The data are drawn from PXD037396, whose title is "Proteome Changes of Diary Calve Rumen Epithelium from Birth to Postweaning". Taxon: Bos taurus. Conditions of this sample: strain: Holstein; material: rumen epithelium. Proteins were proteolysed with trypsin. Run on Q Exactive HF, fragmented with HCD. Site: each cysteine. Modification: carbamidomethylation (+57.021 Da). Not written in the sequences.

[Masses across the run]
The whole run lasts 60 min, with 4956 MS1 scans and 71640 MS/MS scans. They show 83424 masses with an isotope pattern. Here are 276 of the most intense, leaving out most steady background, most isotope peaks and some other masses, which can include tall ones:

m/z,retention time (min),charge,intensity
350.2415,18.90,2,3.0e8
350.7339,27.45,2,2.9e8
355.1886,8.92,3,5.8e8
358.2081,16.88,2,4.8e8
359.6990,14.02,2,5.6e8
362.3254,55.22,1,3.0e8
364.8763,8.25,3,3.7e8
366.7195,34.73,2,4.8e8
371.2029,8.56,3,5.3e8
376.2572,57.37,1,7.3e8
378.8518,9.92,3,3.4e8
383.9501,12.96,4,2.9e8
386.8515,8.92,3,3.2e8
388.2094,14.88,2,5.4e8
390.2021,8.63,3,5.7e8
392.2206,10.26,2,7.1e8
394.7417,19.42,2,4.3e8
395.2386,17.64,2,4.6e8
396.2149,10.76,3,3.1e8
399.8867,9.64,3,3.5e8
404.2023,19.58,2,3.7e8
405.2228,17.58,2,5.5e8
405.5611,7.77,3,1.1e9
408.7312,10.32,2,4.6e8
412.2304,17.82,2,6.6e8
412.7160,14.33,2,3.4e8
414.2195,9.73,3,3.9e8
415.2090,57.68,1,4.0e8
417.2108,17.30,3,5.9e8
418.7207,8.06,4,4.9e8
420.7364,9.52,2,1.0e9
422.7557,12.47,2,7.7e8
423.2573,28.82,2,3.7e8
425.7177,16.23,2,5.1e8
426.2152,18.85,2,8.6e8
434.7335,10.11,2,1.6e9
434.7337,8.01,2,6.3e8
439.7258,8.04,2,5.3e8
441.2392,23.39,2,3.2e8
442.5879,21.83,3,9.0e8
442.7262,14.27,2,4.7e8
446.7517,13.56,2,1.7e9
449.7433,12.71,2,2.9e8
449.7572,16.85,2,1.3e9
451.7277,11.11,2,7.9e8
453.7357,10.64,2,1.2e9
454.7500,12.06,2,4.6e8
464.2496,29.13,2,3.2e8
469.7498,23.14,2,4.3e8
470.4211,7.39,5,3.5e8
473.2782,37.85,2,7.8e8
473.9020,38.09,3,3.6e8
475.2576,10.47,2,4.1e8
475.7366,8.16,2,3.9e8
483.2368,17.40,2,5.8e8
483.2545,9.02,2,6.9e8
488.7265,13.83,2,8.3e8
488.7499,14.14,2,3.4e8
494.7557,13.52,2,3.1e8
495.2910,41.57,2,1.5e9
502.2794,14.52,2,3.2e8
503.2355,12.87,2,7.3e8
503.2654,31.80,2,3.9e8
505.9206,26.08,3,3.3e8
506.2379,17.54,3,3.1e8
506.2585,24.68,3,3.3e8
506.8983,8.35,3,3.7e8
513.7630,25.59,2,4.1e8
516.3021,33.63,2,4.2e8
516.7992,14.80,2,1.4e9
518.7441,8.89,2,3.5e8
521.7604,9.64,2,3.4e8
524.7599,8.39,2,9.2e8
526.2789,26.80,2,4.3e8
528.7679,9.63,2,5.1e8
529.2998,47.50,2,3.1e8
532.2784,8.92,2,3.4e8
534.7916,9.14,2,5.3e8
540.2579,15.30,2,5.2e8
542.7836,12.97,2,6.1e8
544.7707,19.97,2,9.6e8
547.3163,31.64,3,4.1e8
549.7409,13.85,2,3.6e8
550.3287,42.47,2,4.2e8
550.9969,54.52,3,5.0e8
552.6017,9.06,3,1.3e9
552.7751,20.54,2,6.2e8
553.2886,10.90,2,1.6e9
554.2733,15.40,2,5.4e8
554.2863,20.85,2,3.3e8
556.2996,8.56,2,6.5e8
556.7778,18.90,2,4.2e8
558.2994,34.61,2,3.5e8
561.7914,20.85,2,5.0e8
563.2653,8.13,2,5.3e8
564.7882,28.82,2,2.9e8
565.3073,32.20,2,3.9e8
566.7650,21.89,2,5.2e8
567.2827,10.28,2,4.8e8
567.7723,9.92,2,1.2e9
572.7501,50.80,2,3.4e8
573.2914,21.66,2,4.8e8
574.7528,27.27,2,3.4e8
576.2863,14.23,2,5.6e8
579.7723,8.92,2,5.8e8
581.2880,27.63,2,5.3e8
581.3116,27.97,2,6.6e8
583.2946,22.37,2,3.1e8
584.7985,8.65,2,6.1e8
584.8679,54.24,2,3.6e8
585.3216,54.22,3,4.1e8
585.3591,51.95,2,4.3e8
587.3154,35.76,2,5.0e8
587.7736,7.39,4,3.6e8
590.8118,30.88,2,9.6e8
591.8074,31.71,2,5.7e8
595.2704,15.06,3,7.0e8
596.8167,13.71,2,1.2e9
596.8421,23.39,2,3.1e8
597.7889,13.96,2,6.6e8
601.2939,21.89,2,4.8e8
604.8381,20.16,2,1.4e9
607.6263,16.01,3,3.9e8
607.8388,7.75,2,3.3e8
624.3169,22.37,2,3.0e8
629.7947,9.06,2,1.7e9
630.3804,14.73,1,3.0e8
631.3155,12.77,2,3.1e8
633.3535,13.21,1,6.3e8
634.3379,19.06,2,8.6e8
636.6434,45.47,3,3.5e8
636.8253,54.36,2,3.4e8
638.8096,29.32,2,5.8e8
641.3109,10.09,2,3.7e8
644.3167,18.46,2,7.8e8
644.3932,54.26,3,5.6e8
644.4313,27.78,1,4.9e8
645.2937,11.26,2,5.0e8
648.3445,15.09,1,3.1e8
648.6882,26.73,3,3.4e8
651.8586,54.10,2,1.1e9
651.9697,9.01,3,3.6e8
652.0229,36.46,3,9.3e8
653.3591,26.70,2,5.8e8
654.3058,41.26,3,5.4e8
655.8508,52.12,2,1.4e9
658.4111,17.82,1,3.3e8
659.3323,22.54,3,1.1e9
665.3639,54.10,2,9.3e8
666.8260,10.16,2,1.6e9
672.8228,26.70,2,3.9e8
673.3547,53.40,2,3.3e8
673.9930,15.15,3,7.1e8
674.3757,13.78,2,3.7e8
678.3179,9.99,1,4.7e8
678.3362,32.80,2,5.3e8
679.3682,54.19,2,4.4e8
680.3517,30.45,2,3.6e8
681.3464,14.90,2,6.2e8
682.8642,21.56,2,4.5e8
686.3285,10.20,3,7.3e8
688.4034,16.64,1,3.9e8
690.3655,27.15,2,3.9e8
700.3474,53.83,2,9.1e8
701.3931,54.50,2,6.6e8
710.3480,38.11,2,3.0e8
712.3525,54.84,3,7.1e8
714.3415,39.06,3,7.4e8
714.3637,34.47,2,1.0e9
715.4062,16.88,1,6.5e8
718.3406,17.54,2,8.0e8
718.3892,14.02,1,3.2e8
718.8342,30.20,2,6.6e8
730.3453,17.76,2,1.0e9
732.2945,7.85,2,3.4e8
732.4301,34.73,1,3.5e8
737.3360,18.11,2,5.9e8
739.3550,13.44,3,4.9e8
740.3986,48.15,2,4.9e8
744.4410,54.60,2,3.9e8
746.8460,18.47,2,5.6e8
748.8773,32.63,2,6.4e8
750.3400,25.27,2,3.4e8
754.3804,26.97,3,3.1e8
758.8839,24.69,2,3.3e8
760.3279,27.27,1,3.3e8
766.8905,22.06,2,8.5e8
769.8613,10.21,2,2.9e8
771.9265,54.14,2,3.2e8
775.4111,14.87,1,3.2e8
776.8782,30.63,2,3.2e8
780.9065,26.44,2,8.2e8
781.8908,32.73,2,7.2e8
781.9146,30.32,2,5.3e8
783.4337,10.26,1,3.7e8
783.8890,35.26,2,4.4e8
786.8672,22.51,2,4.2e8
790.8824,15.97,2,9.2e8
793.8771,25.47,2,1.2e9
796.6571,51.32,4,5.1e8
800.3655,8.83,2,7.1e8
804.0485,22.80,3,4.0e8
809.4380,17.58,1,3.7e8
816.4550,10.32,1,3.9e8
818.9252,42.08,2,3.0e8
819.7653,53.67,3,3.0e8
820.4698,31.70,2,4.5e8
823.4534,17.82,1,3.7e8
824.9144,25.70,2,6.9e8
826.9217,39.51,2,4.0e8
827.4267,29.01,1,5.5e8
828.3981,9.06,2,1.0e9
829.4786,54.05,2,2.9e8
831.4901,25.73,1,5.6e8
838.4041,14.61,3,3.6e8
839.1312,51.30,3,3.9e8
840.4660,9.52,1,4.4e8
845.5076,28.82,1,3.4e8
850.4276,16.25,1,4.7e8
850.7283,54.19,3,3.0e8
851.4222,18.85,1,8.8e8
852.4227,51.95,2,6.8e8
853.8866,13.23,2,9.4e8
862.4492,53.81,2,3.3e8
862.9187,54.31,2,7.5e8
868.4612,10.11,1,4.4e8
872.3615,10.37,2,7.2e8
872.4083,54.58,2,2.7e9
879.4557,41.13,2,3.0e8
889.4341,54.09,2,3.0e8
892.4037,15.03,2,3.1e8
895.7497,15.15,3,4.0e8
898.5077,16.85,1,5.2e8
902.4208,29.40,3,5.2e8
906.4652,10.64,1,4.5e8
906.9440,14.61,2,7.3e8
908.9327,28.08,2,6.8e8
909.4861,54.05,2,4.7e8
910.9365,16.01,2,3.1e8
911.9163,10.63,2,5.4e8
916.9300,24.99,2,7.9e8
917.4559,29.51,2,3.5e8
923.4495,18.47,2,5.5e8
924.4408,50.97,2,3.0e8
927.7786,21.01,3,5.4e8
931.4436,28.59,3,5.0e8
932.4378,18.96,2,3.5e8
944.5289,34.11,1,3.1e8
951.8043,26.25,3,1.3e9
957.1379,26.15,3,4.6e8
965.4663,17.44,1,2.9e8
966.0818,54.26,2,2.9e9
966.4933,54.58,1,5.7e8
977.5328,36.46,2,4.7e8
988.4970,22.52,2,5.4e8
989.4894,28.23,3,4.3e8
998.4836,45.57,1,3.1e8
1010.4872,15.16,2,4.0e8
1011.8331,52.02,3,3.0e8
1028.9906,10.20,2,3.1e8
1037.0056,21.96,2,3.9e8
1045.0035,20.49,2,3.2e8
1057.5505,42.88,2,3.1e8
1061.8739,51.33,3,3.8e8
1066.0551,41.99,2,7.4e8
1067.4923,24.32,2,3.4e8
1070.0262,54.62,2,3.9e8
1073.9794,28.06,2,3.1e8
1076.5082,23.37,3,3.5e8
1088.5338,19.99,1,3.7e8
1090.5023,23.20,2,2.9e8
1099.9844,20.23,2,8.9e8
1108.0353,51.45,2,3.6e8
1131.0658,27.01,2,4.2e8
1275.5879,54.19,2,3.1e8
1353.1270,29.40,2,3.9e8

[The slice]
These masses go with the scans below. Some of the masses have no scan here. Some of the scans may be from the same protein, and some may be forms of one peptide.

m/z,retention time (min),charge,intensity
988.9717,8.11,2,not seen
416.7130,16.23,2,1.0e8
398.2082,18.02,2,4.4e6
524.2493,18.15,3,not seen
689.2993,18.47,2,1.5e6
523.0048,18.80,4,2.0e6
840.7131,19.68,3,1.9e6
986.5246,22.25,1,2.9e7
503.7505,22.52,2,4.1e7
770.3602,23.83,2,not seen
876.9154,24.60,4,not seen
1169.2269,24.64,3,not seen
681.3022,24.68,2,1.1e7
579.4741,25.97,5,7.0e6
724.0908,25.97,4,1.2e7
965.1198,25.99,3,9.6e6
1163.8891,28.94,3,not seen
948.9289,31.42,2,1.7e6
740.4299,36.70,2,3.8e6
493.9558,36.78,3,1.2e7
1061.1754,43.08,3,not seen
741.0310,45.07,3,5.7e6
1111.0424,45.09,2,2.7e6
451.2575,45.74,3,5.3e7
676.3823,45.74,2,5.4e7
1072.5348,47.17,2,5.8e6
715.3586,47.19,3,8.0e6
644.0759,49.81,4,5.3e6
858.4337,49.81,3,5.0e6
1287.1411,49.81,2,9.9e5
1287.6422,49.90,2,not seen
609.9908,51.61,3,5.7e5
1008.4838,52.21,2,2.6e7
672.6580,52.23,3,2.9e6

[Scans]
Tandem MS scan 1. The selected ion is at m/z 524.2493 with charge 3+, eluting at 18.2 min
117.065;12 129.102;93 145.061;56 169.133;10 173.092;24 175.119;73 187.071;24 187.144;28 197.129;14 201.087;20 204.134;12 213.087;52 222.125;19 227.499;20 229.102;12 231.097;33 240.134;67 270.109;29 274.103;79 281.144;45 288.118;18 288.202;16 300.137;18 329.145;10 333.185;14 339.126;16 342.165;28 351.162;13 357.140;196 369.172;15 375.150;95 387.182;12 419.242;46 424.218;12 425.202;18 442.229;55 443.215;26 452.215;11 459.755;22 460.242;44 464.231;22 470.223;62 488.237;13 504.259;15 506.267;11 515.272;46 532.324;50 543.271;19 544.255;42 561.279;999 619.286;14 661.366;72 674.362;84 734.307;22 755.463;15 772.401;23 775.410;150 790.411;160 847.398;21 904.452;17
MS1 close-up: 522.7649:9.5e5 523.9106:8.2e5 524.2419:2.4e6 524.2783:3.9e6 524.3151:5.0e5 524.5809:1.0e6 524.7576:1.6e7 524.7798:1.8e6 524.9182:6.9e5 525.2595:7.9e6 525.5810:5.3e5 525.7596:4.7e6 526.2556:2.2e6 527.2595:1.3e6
Putative IDs:
- KVFANQEDCAGFGK (tentative)
Protein: a variant or close relative of Microsomal glutathione S-transferase 1 (MGST1, F1MXY2), if the peptide is right
Assignments: [(129.102, "y1-H2O"), (240.134, "y5²⁺"), (204.134, "y2")]

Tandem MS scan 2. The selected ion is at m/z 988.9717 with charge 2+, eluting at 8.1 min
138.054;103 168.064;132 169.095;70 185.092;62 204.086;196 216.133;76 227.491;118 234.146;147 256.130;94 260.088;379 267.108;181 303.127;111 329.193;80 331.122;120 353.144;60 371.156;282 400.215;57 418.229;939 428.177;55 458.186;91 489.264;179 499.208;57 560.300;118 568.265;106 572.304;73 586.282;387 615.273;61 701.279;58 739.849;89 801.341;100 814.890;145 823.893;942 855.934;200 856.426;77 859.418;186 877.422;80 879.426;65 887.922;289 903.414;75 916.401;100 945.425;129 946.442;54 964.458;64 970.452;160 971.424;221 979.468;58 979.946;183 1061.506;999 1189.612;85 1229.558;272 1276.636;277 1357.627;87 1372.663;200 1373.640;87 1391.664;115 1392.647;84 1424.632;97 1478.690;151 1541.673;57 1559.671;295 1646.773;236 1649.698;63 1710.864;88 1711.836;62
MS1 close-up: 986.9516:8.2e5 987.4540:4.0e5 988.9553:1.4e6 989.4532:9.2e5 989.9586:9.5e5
Putative IDs:
- HEPLQPAAHHSAEPAEAGK (fairly confident)
Protein: Methyl-CpG-binding protein 2 (MECP2, A0AAA9RUJ0)
Assignments: [(1276.636, "b12"), (855.934, "y17²⁺"), (1372.663, "y14"), (859.418, "y9"), (267.108, "b2"), (1710.864, "y17"), (572.304, "y6"), (964.458, "b9-NH3")]

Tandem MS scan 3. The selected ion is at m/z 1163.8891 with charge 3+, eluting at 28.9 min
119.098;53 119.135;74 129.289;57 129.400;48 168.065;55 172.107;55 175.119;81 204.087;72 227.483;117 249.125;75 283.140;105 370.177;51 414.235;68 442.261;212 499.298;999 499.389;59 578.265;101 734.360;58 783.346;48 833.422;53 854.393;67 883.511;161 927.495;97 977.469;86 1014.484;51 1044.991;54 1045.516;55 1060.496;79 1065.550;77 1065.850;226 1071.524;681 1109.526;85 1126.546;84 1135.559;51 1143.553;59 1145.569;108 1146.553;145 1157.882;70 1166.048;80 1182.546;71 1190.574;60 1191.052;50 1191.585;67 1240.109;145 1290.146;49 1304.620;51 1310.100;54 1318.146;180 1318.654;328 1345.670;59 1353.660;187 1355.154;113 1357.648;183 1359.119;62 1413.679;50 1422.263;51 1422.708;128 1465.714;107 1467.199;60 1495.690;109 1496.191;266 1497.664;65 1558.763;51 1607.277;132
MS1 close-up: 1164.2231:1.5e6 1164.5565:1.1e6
Putative IDs:
- FEPGQSHAGVVQYSHNQMQEHVDLRDPNIR at M+1 (fairly confident)
Protein: Collagen alpha-1(VI) chain (COL6A1, E1BI98)
Assignments: [(499.298, "y4"), (1071.524, "y28³⁺"), (1318.654, "y22²⁺ iso1"), (1496.191, "b26²⁺ iso1"), (442.261, "y7²⁺"), (1353.660, "y23²⁺"), (1318.146, "y22²⁺"), (883.511, "y7"), (1240.109, "y20²⁺"), (1495.690, "b26²⁺"), (1465.714, "y25²⁺"), (283.140, "internal-PGQ"), (1109.526, "b11"), (1126.546, "y18²⁺"), (175.119, "y1"), (249.125, "a2"), (1157.882, "precursor-NH3³⁺"), (854.393, "b8"), (1190.574, "y19²⁺"), (1044.991, "y17²⁺"), (370.177, "internal-PGQS"), (1413.679, "y24-NH3²⁺"), (783.346, "b7")]

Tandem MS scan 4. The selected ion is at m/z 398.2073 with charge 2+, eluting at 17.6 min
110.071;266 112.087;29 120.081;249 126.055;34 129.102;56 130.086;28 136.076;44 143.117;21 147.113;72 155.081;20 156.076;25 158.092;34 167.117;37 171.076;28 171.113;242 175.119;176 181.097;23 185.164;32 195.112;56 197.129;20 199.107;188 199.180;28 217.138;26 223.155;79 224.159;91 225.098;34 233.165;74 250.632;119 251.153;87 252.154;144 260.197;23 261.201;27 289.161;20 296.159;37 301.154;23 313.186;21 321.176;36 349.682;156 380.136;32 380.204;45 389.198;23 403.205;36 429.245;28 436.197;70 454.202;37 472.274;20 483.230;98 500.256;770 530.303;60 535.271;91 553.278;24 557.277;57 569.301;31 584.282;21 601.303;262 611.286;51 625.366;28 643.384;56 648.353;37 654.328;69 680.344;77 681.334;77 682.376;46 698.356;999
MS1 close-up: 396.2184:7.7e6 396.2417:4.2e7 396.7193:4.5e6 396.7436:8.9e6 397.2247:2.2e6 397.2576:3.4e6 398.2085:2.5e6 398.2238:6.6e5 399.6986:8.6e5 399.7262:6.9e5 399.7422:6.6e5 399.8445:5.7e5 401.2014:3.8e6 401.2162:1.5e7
Putative IDs:
- PPTPNNR (confident)
Protein: Collagen alpha-1(VI) chain (COL6A1, E1BI98)
Assignments: [(698.356, "y6"), (500.256, "y4"), (601.303, "y5"), (171.113, "internal-PT-CO"), (199.107, "internal-PT"), (175.119, "y1"), (349.682, "y6²⁺"), (250.632, "y4²⁺"), (483.230, "y4-NH3"), (680.344, "y6-H2O"), (681.334, "y6-NH3"), (195.112, "b2"), (167.117, "a2"), (296.159, "b3"), (403.205, "y3"), (158.092, "y1-NH3"), (112.087, "imm(R-NH3)"), (389.198, "precursor-H2O²⁺"), (181.097, "internal-PT-H2O"), (301.154, "y5²⁺"), (584.282, "y5-NH3"), (289.161, "y2")]

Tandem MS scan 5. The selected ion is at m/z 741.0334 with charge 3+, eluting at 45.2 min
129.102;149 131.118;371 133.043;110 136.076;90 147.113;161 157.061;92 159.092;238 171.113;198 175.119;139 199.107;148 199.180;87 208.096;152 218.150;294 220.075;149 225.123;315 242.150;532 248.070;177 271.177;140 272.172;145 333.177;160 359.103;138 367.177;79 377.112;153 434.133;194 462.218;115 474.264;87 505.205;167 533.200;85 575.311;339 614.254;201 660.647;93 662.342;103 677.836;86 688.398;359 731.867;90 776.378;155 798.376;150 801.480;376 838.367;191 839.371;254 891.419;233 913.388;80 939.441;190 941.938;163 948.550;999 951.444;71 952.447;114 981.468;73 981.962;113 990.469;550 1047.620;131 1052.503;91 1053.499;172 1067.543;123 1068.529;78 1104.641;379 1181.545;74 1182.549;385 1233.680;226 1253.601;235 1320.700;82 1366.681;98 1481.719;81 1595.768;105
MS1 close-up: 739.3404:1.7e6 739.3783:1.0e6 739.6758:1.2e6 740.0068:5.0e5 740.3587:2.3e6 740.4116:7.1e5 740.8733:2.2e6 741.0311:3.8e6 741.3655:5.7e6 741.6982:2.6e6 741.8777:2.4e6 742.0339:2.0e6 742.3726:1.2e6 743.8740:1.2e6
Putative IDs:
- LQPTWNDLADKYNSLEDAK (confident)
Protein: Thioredoxin domain-containing protein 5 (TXNDC5, A0A3Q1LUG9)
Assignments: [(990.469, "y17²⁺"), (242.150, "b2"), (1182.549, "y10"), (575.311, "y5"), (225.123, "b2-NH3"), (218.150, "y2"), (159.092, "imm(W)"), (1253.601, "y11"), (891.419, "y15²⁺"), (614.254, "internal-PTWND"), (171.113, "internal-PT-CO"), (838.367, "b7-NH3"), (939.441, "y8"), (941.938, "y16²⁺"), (147.113, "y1"), (333.177, "y3"), (776.378, "y7"), (798.376, "y14²⁺"), (129.102, "y1-H2O"), (199.107, "internal-PT"), (1067.543, "y9"), (462.218, "y4"), (981.962, "y17-NH3²⁺"), (1595.768, "y14"), (662.342, "y6"), (1366.681, "y12"), (660.647, "y17³⁺"), (136.076, "imm(Y)"), (1481.719, "y13"), (981.468, "y17-H2O²⁺"), (951.444, "b8-NH3")]

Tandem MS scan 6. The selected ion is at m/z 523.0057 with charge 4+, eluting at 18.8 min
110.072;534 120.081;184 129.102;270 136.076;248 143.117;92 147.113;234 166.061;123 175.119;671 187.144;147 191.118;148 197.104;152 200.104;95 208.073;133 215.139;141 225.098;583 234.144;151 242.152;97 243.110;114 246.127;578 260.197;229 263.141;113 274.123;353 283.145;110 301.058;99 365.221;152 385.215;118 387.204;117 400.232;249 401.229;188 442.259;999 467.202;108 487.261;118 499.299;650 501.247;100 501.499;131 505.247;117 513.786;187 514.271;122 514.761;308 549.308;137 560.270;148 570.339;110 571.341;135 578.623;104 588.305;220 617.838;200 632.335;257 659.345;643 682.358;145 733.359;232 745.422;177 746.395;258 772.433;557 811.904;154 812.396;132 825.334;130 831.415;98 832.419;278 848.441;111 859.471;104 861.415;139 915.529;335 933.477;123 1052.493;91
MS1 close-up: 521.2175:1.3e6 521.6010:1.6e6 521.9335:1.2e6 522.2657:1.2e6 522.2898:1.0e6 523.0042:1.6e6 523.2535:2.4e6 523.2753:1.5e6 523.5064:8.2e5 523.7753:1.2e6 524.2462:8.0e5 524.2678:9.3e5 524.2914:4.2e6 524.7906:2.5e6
Putative IDs:
- SHNQMQEHVDLRDPNIR (confident)
Protein: Collagen alpha-1(VI) chain (COL6A1, E1BI98)
Assignments: [(442.259, "y7²⁺"), (175.119, "y1"), (499.299, "y4"), (225.098, "b2"), (110.072, "imm(H)"), (617.838, "y10²⁺"), (811.904, "y13²⁺"), (197.104, "a2"), (682.358, "y11²⁺"), (549.308, "y9²⁺"), (501.499, "y16⁴⁺ iso1"), (467.202, "b4"), (501.247, "y16⁴⁺")]

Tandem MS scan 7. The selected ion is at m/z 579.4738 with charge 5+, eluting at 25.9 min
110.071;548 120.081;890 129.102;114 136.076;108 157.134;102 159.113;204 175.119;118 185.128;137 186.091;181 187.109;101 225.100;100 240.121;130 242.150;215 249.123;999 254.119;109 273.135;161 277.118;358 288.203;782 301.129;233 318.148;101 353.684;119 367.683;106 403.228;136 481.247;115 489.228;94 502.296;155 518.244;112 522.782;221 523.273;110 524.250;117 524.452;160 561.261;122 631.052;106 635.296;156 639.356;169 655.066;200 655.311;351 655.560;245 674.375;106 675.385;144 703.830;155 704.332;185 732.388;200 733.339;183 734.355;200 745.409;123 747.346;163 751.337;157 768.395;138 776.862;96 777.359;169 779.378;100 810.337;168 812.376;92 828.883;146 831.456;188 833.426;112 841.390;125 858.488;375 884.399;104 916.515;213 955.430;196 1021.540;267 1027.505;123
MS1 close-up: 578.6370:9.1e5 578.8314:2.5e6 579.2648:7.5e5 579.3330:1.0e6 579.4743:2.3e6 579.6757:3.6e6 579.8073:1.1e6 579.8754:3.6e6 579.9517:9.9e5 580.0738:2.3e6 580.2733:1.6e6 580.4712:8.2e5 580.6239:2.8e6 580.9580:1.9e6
Putative IDs:
- FEPGQSHAGVVQYSHNQMQEHVDLR (confident)
Protein: Collagen alpha-1(VI) chain (COL6A1, E1BI98)
Assignments: [(249.123, "a2"), (120.081, "imm(F)"), (288.203, "y2"), (110.071, "imm(H)"), (277.118, "b2"), (704.332, "y18³⁺"), (639.356, "y5"), (747.346, "y12²⁺"), (524.452, "y23⁵⁺ iso1"), (635.296, "y10²⁺"), (703.830, "y11²⁺"), (502.296, "y4"), (828.883, "y13²⁺"), (768.395, "y6"), (403.228, "y3"), (1027.505, "y8"), (175.119, "y1"), (524.250, "y23⁵⁺"), (136.076, "imm(Y)"), (884.399, "y14-NH3²⁺")]

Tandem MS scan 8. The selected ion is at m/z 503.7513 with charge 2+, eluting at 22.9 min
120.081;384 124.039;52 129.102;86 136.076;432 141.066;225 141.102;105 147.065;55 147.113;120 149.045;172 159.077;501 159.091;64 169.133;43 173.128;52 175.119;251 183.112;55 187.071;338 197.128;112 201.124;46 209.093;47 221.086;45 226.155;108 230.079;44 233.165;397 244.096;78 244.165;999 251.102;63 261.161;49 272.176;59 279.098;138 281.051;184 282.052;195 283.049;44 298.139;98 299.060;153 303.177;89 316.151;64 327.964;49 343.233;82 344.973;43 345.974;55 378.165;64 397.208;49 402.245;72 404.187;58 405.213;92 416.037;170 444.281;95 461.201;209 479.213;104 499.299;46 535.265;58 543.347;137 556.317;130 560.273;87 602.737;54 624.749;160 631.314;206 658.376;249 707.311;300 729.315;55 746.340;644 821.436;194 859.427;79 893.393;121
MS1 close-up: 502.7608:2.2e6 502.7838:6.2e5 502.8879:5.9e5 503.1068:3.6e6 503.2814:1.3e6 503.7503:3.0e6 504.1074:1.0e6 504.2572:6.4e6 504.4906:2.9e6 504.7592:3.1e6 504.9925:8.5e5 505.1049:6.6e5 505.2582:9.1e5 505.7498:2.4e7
Putative IDs:
- FIDNLNDR (confident)
Protein: Collagen alpha-1(VI) chain (COL6A1, E1BI98)
Assignments: [(746.340, "y6"), (233.165, "a2"), (120.081, "imm(F)"), (175.119, "y1"), (631.314, "y5"), (859.427, "y7"), (404.187, "y3"), (729.315, "y6-NH3"), (261.161, "b2")]

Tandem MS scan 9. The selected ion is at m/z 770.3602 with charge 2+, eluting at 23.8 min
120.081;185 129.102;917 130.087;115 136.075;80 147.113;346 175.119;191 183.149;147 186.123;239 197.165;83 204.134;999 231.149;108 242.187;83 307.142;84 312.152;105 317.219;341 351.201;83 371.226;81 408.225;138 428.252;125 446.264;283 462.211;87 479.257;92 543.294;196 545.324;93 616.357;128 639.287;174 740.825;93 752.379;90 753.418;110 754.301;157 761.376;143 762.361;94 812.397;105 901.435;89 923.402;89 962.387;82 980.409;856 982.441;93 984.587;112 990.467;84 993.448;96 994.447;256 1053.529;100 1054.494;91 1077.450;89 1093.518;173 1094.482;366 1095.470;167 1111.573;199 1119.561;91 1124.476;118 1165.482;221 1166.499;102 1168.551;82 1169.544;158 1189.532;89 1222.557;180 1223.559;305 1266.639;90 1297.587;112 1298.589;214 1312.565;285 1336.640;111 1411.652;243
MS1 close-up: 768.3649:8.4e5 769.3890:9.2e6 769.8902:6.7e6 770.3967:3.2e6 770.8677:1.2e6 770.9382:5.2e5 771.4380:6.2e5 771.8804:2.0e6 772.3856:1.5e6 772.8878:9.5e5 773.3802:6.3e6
Putative IDs:
- KVFANPEDCAGFGK (fairly confident)
Protein: Microsomal glutathione S-transferase 1 (MGST1, F1MXY2)
Assignments: [(204.134, "y2"), (129.102, "y1-H2O"), (980.409, "y9"), (147.113, "y1"), (1312.565, "y12"), (1411.652, "y13"), (186.123, "y2-H2O"), (1165.482, "y11"), (543.294, "b5-NH3"), (120.081, "imm(F)"), (639.287, "y6"), (761.376, "precursor-H2O²⁺"), (408.225, "y4"), (130.087, "y1-NH3"), (479.257, "y5"), (1189.532, "b11"), (901.435, "b8"), (1077.450, "y10-NH3"), (351.201, "y3"), (962.387, "y9-H2O")]
Apparently also in the isolation window: KIENCNYAVELGK/2 at m/z 769.39, with b2 242.187, y3 317.219, b3 371.226, y5 545.324, b8 993.448

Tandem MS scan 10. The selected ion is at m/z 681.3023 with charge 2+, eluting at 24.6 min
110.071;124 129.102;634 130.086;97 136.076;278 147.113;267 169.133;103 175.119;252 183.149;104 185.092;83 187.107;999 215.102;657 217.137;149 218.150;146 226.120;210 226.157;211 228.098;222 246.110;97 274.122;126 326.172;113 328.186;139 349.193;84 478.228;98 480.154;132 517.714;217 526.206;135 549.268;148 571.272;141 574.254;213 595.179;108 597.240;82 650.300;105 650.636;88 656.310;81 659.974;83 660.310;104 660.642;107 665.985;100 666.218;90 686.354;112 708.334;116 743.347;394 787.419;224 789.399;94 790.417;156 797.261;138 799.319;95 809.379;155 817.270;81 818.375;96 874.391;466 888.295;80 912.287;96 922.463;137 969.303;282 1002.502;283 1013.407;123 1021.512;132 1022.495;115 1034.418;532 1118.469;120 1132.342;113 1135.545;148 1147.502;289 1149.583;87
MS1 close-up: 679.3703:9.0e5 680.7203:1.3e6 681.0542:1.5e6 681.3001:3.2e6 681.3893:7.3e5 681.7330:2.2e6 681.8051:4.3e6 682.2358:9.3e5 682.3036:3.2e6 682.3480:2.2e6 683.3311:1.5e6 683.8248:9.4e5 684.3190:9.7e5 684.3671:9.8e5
Putative IDs:
- DVLCMGHAEMAK (confident)
Protein: 6-phosphogluconate dehydrogenase, decarboxylating (PGD, A0A3S5ZPM3)
Assignments: [(187.107, "a2"), (215.102, "b2"), (129.102, "y1-H2O"), (1034.418, "y9"), (874.391, "y8"), (743.347, "y7"), (1147.502, "y10"), (147.113, "y1"), (517.714, "y9²⁺"), (574.254, "y10²⁺"), (549.268, "y5"), (218.150, "y2"), (328.186, "b3"), (274.122, "internal-LC"), (110.071, "imm(H)"), (1013.407, "b9"), (478.228, "y4"), (130.086, "y1-NH3"), (349.193, "y3")]

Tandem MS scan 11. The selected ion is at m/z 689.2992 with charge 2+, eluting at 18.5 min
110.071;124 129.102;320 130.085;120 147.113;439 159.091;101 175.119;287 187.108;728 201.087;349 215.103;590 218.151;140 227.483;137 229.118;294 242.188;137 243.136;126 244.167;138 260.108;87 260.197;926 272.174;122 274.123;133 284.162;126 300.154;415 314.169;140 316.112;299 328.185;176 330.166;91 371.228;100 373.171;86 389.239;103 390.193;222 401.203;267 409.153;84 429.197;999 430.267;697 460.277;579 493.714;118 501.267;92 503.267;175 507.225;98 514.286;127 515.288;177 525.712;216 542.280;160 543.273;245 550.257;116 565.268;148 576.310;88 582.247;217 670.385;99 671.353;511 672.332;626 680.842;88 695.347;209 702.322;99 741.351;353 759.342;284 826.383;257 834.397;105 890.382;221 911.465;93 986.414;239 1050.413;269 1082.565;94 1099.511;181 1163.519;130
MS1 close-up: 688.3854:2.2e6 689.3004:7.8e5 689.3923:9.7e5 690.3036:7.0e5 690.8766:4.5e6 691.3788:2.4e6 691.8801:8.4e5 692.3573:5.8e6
Against scan 10, this peptide measures about 15.99 Da heavier. Shared peaks include that scan's b2, b3, y1 and y2. Moved by the same mass, divided by the ion's charge: that scan's y5 to 565.268, y7 to 759.342, y8 to 890.382, y9 to 1050.413, y9²⁺ to 525.712.
Putative IDs:
- DVLCMGHAEM(ox)AK (confident)
Protein: 6-phosphogluconate dehydrogenase, decarboxylating (PGD, A0A3S5ZPM3)
Assignments: [(187.108, "a2"), (215.103, "b2"), (147.113, "y1"), (129.102, "y1-H2O"), (759.342, "y7"), (1050.413, "y9"), (826.383, "y8-CH4SO"), (986.414, "y9-CH4SO"), (890.382, "y8"), (582.247, "y10²⁺"), (525.712, "y9²⁺"), (695.347, "y7-CH4SO"), (328.185, "b3"), (565.268, "y5"), (218.151, "y2"), (1163.519, "y10"), (110.071, "imm(H)"), (130.085, "y1-NH3"), (493.714, "y9-CH4SO²⁺"), (550.257, "y10-CH4SO²⁺"), (702.322, "y6"), (501.267, "y5-CH4SO")]

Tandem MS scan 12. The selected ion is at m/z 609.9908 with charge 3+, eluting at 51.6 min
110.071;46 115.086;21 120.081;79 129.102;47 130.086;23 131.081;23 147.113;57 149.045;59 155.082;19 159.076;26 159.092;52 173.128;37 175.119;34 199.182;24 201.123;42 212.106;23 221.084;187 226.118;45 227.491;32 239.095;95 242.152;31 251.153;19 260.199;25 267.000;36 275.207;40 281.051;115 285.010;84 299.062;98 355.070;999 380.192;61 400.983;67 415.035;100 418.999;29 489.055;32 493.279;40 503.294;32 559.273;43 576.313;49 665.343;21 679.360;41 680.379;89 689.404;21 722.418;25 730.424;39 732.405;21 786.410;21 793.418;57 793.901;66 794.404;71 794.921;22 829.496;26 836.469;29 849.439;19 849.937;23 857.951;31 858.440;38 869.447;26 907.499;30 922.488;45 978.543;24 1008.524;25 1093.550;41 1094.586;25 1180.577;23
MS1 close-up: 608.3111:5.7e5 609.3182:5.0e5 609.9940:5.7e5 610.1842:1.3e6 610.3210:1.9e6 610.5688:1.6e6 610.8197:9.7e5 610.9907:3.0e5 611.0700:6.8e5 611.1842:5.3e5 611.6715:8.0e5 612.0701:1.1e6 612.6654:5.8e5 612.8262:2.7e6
Putative IDs:
- IQARPNPEEALSDFLK (fairly confident)
Protein: Dehydrogenase/reductase SDR family member 6 (BDH2, Q3T046)
Assignments: [(680.379, "b6"), (120.081, "imm(F)"), (794.404, "y14²⁺ iso1"), (793.901, "y14²⁺"), (147.113, "y1"), (129.102, "y1-H2O"), (922.488, "y8"), (857.951, "y15²⁺"), (242.152, "b2"), (722.418, "y6"), (260.199, "y2"), (130.086, "y1-NH3"), (849.937, "y15-NH3²⁺ iso1"), (849.439, "y15-NH3²⁺")]
Apparently also in the isolation window: IEHLWPQGPSTVDAAFLWDKK/4 at m/z 610.32, with y2 275.207, b3 380.192, b4 493.279, y4 576.313, b5 679.360, y5 689.404, y6 836.469, y8 978.543

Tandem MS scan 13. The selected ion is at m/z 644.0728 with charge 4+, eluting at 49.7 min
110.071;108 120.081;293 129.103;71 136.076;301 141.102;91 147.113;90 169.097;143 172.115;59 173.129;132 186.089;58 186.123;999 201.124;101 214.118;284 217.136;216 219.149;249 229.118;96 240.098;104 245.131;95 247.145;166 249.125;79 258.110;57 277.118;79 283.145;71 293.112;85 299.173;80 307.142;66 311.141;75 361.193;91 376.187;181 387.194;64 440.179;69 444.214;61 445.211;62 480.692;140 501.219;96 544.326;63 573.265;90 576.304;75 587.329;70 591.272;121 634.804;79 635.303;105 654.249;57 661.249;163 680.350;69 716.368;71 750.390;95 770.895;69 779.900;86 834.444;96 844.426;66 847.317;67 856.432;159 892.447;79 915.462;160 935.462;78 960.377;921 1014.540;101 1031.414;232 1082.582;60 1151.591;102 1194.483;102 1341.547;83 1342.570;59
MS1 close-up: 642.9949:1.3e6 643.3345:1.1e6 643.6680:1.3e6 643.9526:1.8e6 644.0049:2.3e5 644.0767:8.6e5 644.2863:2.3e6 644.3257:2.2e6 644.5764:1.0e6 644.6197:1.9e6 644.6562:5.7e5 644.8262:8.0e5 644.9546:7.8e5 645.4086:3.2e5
Putative IDs:
- QGLYELSAGNFELHVAQGDHFIK (confident)
Protein: Thioredoxin domain-containing protein 5 (TXNDC5, A0A3Q1LUG9)
Assignments: [(136.076, "imm(Y)"), (120.081, "imm(F)"), (915.462, "y8"), (856.432, "y15²⁺"), (591.272, "b5"), (110.071, "imm(H)"), (1151.591, "y10"), (1014.540, "y9"), (147.113, "y1"), (573.265, "b5-H2O"), (299.173, "b3"), (935.462, "y17²⁺"), (576.304, "y10²⁺"), (129.103, "y1-H2O"), (716.368, "y6"), (770.895, "y13²⁺"), (844.426, "y7"), (544.326, "y4"), (445.211, "b4-NH3"), (186.089, "b2")]

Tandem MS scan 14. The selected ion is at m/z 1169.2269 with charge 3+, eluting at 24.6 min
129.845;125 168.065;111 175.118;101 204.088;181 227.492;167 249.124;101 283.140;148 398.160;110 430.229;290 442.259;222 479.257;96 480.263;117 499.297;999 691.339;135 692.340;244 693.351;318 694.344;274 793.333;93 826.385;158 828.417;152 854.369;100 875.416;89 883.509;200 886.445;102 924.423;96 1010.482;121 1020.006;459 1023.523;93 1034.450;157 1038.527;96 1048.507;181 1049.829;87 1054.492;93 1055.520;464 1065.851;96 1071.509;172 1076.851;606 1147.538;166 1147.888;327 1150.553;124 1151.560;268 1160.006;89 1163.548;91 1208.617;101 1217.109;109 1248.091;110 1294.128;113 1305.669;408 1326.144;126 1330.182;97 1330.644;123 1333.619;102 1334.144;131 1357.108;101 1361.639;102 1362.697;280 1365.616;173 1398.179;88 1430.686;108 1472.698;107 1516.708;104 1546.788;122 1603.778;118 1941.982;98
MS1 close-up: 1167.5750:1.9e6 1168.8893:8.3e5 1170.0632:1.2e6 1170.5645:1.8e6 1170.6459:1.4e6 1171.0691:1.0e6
Putative IDs:
- FEPGQSHAGVVQYSHNQM(ox)QEHVDLRDPNIR at M+1 (tentative)
Protein: Collagen alpha-1(VI) chain (COL6A1, E1BI98), if the peptide is right
Assignments: [(499.297, "y4"), (1076.851, "y28³⁺"), (442.259, "y7²⁺"), (883.509, "y7"), (826.385, "a8"), (283.140, "internal-PGQ"), (1326.144, "y22²⁺"), (1010.482, "b10"), (1248.091, "y20²⁺"), (1361.639, "y23²⁺"), (249.124, "a2"), (175.118, "y1"), (854.369, "b8"), (875.416, "y14-NH3²⁺")]

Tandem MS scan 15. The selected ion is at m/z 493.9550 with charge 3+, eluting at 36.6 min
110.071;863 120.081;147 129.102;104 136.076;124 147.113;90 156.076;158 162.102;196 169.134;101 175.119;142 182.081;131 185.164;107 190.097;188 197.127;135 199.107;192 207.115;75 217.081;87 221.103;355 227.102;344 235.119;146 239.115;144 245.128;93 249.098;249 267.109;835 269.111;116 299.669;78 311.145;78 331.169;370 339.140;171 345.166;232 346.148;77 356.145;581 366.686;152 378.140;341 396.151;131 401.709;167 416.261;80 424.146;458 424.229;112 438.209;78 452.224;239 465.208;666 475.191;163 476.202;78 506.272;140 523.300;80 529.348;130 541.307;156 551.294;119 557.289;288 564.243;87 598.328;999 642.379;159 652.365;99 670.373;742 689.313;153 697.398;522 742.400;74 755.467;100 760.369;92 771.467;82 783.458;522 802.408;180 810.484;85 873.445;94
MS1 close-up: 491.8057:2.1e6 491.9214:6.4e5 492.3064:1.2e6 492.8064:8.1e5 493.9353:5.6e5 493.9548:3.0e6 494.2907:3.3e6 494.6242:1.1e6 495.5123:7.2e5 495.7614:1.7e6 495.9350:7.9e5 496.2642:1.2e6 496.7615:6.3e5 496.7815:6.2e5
Putative IDs:
- KGLEELLVGGSHLK (fairly confident)
Protein: Collagen alpha-1(VI) chain (COL6A1, E1BI98)
Assignments: [(598.328, "y6"), (110.071, "imm(H)"), (670.373, "b6"), (697.398, "y7"), (783.458, "b7"), (557.289, "b5"), (339.140, "internal-GGSH"), (642.379, "a6"), (541.307, "y5"), (129.102, "y1-H2O"), (755.467, "a7"), (652.365, "b6-H2O"), (147.113, "y1"), (810.484, "y8"), (523.300, "y5-H2O"), (299.669, "y6²⁺")]

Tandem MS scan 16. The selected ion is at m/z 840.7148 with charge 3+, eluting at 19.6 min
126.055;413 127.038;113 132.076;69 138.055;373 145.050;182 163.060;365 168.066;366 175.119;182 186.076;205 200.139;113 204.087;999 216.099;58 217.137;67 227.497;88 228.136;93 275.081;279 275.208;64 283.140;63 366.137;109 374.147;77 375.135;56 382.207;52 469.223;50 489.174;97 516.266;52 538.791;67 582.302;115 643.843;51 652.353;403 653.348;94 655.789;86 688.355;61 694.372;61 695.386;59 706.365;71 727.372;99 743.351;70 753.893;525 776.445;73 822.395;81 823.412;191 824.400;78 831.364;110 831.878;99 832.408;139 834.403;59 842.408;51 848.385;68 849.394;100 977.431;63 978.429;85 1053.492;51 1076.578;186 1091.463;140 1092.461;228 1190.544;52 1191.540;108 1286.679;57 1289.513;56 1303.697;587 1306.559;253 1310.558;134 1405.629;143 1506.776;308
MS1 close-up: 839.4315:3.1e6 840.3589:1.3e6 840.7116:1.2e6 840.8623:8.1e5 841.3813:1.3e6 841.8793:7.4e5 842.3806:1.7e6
Putative IDs:
- N(HexNAc2Hex5)ITAQICIDKK (fairly confident)
Protein: Collagen alpha-1(VI) chain (COL6A1, E1BI98)
Assignments: [(204.087, "ox HexNAc"), (1303.697, "Y0"), (753.893, "Y1²⁺"), (652.353, "Y0²⁺"), (138.055, "ox HexNAc fragment"), (168.066, "ox HexNAc-2H2O"), (1506.776, "Y1"), (186.076, "ox HexNAc-H2O"), (1076.578, "y9"), (200.139, "a2"), (366.137, "ox HexHexNAc"), (228.136, "b2"), (776.445, "y6"), (538.791, "y9²⁺"), (275.208, "y2"), (382.207, "b4-H2O")]

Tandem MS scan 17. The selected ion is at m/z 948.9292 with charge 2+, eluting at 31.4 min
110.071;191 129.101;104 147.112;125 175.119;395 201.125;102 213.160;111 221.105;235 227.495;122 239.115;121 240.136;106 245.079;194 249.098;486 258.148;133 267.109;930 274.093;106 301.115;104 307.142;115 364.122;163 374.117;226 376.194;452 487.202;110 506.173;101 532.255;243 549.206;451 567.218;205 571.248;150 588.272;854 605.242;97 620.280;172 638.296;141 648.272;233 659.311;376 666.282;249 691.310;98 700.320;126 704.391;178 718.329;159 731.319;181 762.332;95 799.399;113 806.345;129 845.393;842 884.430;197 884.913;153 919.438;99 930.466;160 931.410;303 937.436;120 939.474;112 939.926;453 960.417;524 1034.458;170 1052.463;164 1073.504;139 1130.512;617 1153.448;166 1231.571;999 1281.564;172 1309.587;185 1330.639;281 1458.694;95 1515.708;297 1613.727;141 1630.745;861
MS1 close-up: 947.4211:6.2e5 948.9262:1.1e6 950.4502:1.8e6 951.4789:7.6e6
Putative IDs:
- EHN(deam)GQVTGIDWAPDSNR (confident)
Protein: Actin-related protein 2/3 complex subunit 1B (ARPC1B, Q58CQ2)
Assignments: [(1231.571, "y11"), (267.109, "b2"), (1630.745, "y15"), (588.272, "y5"), (845.393, "y7"), (1130.512, "y10"), (960.417, "y8"), (249.098, "b2-H2O"), (939.926, "precursor-H2O²⁺"), (376.194, "y3"), (549.206, "b5-H2O"), (175.119, "y1"), (659.311, "y6"), (1515.708, "y14"), (1330.639, "y12"), (666.282, "b6"), (648.272, "b6-H2O"), (567.218, "b5"), (110.071, "imm(H)"), (1309.587, "b12"), (1034.458, "b10-H2O"), (1052.463, "b10"), (364.122, "b3-H2O"), (571.248, "y5-NH3"), (1613.727, "y15-NH3"), (1073.504, "y9"), (806.345, "b8-H2O"), (239.115, "a2"), (937.436, "b9"), (301.115, "internal-N(deam)GQ"), (201.125, "internal-VT"), (1458.694, "y13")]

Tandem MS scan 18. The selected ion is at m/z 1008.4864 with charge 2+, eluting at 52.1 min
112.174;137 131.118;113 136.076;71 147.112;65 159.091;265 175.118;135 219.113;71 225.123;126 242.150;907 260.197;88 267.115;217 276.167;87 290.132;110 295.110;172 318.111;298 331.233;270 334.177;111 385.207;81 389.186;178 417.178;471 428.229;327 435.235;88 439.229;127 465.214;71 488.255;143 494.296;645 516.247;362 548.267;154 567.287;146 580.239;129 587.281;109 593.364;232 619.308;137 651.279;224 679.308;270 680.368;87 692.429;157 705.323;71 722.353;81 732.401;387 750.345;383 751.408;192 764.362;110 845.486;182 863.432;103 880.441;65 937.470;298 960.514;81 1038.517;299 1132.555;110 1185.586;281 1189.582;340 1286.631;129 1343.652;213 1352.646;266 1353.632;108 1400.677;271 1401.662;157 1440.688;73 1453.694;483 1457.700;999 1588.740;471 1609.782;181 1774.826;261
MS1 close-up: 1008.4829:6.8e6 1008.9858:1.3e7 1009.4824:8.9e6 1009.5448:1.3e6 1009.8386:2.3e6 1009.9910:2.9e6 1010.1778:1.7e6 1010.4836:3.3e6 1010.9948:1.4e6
Putative IDs:
- LQWMGGGTFTGEALQYTR (confident)
Protein: Collagen alpha-1(VI) chain (COL6A1, E1BI98)
Assignments: [(1457.700, "y14"), (242.150, "b2"), (1588.740, "y15"), (428.229, "b3"), (1038.517, "y9"), (937.470, "y8"), (1185.586, "y10"), (1400.677, "y13"), (159.091, "imm(W)"), (1774.826, "y16"), (1343.652, "y12"), (751.408, "y6"), (567.287, "y4"), (175.118, "y1"), (1286.631, "y11"), (439.229, "y3"), (225.123, "b2-NH3"), (863.432, "y7-NH3"), (680.368, "y5"), (276.167, "y2"), (136.076, "imm(Y)"), (880.441, "y7")]

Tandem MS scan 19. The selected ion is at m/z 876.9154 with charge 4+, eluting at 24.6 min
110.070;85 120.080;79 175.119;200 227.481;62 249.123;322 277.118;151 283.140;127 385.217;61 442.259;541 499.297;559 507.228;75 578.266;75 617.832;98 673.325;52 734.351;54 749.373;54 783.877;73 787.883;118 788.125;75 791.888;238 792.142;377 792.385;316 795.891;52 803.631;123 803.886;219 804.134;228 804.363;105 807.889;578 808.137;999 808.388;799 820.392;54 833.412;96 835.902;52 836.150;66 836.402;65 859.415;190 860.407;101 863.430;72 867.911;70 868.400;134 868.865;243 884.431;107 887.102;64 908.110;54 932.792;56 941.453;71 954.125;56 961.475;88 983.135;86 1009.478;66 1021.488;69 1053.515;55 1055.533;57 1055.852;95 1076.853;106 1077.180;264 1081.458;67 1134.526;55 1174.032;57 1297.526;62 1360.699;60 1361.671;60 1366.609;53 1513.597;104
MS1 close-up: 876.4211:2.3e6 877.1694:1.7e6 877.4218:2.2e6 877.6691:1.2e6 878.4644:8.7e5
Against scan 7, this peptide measures about 611.30 Da heavier. The peaks in common include that scan's b2 and y1. Moved by the same mass, divided by the ion's charge: that scan's y11²⁺ to 1009.478 (y16²⁺ here), y13²⁺ to 1134.526 (y18²⁺ here), y18³⁺ to 908.110 (y23³⁺ here).
Putative IDs:
- FEPGQSHAGVVQYSHNQM(ox)QEHVDLRDPNIR (fairly confident)
Protein: Collagen alpha-1(VI) chain (COL6A1, E1BI98)
Assignments: [(808.137, "y28⁴⁺ iso1"), (808.388, "y28⁴⁺ iso2"), (807.889, "y28⁴⁺"), (499.297, "y4"), (442.259, "y7²⁺"), (249.123, "a2"), (1077.180, "y28³⁺ iso1"), (803.886, "b15-H2O²⁺"), (175.119, "y1"), (277.118, "b2"), (283.140, "internal-PGQ"), (884.431, "y22³⁺"), (1076.853, "y28³⁺"), (804.363, "b15-NH3²⁺"), (617.832, "y10²⁺"), (110.070, "imm(H)"), (120.080, "imm(F)"), (578.266, "internal-PGQSHA"), (507.228, "internal-PGQSH"), (1009.478, "y16²⁺"), (385.217, "y3-NH3"), (1361.671, "y23²⁺"), (1134.526, "y18²⁺"), (908.110, "y23³⁺"), (673.325, "y16³⁺")]

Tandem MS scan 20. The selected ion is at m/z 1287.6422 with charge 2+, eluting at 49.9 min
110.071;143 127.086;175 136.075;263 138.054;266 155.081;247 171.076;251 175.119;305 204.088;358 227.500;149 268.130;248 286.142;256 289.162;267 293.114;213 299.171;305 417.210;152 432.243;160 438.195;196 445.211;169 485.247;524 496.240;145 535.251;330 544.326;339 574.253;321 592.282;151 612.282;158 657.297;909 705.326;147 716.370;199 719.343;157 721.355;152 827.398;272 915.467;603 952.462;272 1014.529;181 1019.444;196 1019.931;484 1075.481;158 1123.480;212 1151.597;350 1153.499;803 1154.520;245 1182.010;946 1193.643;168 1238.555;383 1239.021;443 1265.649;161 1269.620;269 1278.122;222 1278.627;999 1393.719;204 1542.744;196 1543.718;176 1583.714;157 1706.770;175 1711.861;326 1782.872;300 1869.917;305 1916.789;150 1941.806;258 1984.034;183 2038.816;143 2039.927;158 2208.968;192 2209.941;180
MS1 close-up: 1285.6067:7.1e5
Putative IDs:
- QGLYELSAGNFELHVAQGDHFIK at M+1 (fairly confident)
Protein: Thioredoxin domain-containing protein 5 (TXNDC5, A0A3Q1LUG9)
Assignments: [(1278.627, "precursor-NH3²⁺"), (915.467, "y8"), (1151.597, "y10"), (544.326, "y4"), (1711.861, "y15"), (574.253, "b5-NH3"), (299.171, "b3"), (1869.917, "y17"), (1782.872, "y16"), (827.398, "y7-NH3"), (136.075, "imm(Y)"), (1278.122, "precursor-H2O²⁺"), (1393.719, "y12"), (716.370, "y6"), (1542.744, "b14-NH3"), (1014.529, "y9"), (445.211, "b4-NH3"), (1075.481, "b20-NH3²⁺"), (110.071, "imm(H)")]

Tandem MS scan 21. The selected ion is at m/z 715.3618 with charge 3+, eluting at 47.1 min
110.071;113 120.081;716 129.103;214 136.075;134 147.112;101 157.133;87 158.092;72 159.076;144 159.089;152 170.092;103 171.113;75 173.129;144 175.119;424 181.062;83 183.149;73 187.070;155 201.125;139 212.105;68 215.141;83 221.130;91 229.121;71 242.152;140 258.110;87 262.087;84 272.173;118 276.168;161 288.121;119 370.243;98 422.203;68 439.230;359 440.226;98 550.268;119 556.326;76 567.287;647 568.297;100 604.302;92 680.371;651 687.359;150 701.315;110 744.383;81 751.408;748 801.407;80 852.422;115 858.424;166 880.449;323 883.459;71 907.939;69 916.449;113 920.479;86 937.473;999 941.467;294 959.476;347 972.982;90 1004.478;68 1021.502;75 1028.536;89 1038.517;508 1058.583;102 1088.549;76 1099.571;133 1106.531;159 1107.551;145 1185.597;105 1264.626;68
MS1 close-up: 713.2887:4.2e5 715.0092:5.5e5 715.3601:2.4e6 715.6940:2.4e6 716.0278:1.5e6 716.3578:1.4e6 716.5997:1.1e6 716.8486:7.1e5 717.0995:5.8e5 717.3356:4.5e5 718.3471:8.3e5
Relative to scan 18, the neutral mass is about 128.11 Da heavier. Recurring here: that scan's y3, y4, y5, y6, y7, y8, y9 and y10. Moved by the same mass: scan 18's b3 to 556.326 (b4 here).
Putative IDs:
- KLQWMGGGTFTGEALQYTR (confident)
Protein: Collagen alpha-1(VI) chain (COL6A1, E1BI98)
Assignments: [(937.473, "y8"), (751.408, "y6"), (120.081, "imm(F)"), (680.371, "y5"), (567.287, "y4"), (1038.517, "y9"), (175.119, "y1"), (439.230, "y3"), (959.476, "b9"), (880.449, "y7"), (941.467, "b9-H2O"), (858.424, "b8"), (276.168, "y2"), (1106.531, "b10"), (187.070, "internal-GE"), (159.089, "imm(W)"), (687.359, "b5"), (159.076, "internal-GT"), (242.152, "internal-LQ"), (136.075, "imm(Y)"), (550.268, "y4-NH3"), (288.121, "internal-TGE"), (1185.597, "y10"), (370.243, "b3"), (604.302, "b11²⁺"), (258.110, "internal-GEA"), (744.383, "b6"), (801.407, "b7"), (556.326, "b4"), (1088.549, "b10-H2O"), (1021.502, "y9-NH3"), (158.092, "y1-NH3"), (422.203, "y3-NH3"), (1264.626, "b12")]

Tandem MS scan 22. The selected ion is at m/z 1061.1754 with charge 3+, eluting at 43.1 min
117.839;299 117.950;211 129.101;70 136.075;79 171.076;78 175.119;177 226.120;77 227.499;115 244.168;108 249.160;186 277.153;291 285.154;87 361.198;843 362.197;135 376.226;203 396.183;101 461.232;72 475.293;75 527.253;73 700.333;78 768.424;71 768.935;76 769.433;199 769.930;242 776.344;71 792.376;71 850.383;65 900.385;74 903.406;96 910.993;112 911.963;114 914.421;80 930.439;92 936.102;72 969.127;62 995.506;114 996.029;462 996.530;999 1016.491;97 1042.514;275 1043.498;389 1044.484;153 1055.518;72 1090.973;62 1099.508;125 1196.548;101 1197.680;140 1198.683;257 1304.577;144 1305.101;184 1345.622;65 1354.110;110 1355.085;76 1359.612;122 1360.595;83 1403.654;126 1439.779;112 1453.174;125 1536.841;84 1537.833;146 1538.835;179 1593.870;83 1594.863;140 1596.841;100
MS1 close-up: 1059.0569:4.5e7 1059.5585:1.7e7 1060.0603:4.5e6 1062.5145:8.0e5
Putative IDs:
- YLVVVTDGHPLEGYKEPCGGLEDAVNEAK + a sodium ion in place of a proton (+21.982 Da) (site open) (tentative)
Protein: Collagen alpha-1(VI) chain (COL6A1, E1BI98), if the peptide is right
Assignments: [(277.153, "b2"), (376.226, "b3"), (249.160, "a2"), (1304.577, "y24²⁺"), (1403.654, "y26²⁺"), (1453.174, "y27²⁺"), (1099.508, "y20²⁺"), (1359.612, "y13"), (911.963, "b16²⁺"), (1354.110, "y25²⁺"), (1196.548, "y22²⁺"), (285.154, "internal-AVN"), (136.075, "imm(Y)"), (475.293, "b4"), (936.102, "y26³⁺"), (1055.518, "precursor-NH3³⁺"), (461.232, "y4"), (129.101, "y1-H2O"), (1345.622, "y25-NH3²⁺"), (969.127, "y27³⁺"), (1090.973, "y20-NH3²⁺")]

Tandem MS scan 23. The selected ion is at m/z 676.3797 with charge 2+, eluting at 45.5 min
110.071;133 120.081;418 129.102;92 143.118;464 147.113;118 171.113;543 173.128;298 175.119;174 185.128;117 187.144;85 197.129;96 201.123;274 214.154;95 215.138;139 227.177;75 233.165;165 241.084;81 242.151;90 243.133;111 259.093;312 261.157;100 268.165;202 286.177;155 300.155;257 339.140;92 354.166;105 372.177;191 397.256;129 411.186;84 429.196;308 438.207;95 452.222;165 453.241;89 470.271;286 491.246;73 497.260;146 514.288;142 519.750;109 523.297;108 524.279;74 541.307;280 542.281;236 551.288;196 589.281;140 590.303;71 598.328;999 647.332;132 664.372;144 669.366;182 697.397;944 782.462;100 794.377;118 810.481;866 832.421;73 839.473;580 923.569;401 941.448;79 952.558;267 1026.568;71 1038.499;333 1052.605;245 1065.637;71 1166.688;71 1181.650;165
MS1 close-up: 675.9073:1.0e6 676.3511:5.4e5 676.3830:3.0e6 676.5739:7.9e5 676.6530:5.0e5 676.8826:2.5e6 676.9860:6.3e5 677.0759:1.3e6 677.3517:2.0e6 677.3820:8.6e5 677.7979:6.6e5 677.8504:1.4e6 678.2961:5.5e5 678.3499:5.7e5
Compared with scan 15, the neutral mass is about 128.10 Da lighter. Shared peaks include scan 15's y1, y5, y6, y7 and y8. Shifted by that mass: scan 15's b5 to 429.196 (b4 here), b6 to 542.281 (b5 here).
Putative IDs:
- GLEELLVGGSHLK (confident)
Protein: Collagen alpha-1(VI) chain (COL6A1, E1BI98)
Assignments: [(598.328, "y6"), (697.397, "y7"), (810.481, "y8"), (171.113, "b2"), (143.118, "a2"), (923.569, "y9"), (259.093, "internal-EE"), (429.196, "b4"), (541.307, "y5"), (300.155, "b3"), (1052.605, "y10"), (542.281, "b5"), (372.177, "internal-LEE"), (1181.650, "y11"), (514.288, "a5"), (215.138, "internal-LE-CO"), (110.071, "imm(H)"), (397.256, "y3"), (147.113, "y1"), (243.133, "internal-LE"), (523.297, "y5-H2O"), (354.166, "internal-LEE-H2O"), (129.102, "y1-H2O"), (339.140, "internal-GGSH"), (411.186, "b4-H2O"), (227.177, "internal-LL")]

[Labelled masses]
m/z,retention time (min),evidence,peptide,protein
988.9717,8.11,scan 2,HEPLQPAAHHSAEPAEAGK,MECP2
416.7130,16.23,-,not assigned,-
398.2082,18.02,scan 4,PPTPNNR,COL6A1
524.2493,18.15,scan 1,KVFANQEDCAGFGK (uncertain),"a variant or close relative of MGST1, if the peptide is right"
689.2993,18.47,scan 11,DVLCMGHAEM(ox)AK,PGD
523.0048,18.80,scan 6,SHNQMQEHVDLRDPNIR,COL6A1
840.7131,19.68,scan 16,N(HexNAc2Hex5)ITAQICIDKK,COL6A1
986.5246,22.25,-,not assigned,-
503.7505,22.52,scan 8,FIDNLNDR,COL6A1
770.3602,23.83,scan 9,KVFANPEDCAGFGK,MGST1
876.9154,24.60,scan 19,FEPGQSHAGVVQYSHNQM(ox)QEHVDLRDPNIR,COL6A1
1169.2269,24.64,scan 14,FEPGQSHAGVVQYSHNQM(ox)QEHVDLRDPNIR at M+1 (uncertain),"COL6A1, if the peptide is right"
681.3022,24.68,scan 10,DVLCMGHAEMAK,PGD
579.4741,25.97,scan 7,FEPGQSHAGVVQYSHNQMQEHVDLR,COL6A1
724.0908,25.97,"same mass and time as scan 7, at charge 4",FEPGQSHAGVVQYSHNQMQEHVDLR,COL6A1
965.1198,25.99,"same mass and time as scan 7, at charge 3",FEPGQSHAGVVQYSHNQMQEHVDLR,COL6A1
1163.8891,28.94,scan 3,FEPGQSHAGVVQYSHNQMQEHVDLRDPNIR at M+1,COL6A1
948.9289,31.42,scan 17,EHN(deam)GQVTGIDWAPDSNR,ARPC1B
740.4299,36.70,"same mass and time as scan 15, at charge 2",KGLEELLVGGSHLK,COL6A1
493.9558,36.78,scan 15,KGLEELLVGGSHLK,COL6A1
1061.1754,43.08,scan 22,YLVVVTDGHPLEGYKEPCGGLEDAVNEAK with a sodium ion in place of a proton (+21.982 Da) (unlocalised) (only a guess),"COL6A1, if the peptide is right"
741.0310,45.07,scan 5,LQPTWNDLADKYNSLEDAK,TXNDC5
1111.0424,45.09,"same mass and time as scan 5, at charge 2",LQPTWNDLADKYNSLEDAK,TXNDC5
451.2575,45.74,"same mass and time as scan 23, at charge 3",GLEELLVGGSHLK,COL6A1
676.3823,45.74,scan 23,GLEELLVGGSHLK,COL6A1
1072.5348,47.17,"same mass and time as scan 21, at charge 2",KLQWMGGGTFTGEALQYTR,COL6A1
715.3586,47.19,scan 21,KLQWMGGGTFTGEALQYTR,COL6A1
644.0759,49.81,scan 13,QGLYELSAGNFELHVAQGDHFIK,TXNDC5
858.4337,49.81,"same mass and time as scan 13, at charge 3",QGLYELSAGNFELHVAQGDHFIK,TXNDC5
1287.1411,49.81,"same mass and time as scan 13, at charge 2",QGLYELSAGNFELHVAQGDHFIK,TXNDC5
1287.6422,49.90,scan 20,QGLYELSAGNFELHVAQGDHFIK at M+1,TXNDC5
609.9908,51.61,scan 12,IQARPNPEEALSDFLK,BDH2
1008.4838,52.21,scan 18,LQWMGGGTFTGEALQYTR,COL6A1
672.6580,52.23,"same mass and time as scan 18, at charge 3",LQWMGGGTFTGEALQYTR,COL6A1

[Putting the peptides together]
- Scans 3, 4, 6, 7, 8, 15, 16, 18, 19, 21 and 23: 10 peptides of Collagen alpha-1(VI) chain (COL6A1, E1BI98). These scans cover residues 69-76, 135-148, 653-682, 693-711, 716-722 and 803-813 of its 1027 residues. Scans 14 and 22 may belong here too.
- Scans 5, 13 and 20: 2 peptides of Thioredoxin domain-containing protein 5 (TXNDC5, A0A3Q1LUG9). These scans cover residues 100-118 and 194-216 of its 437 residues.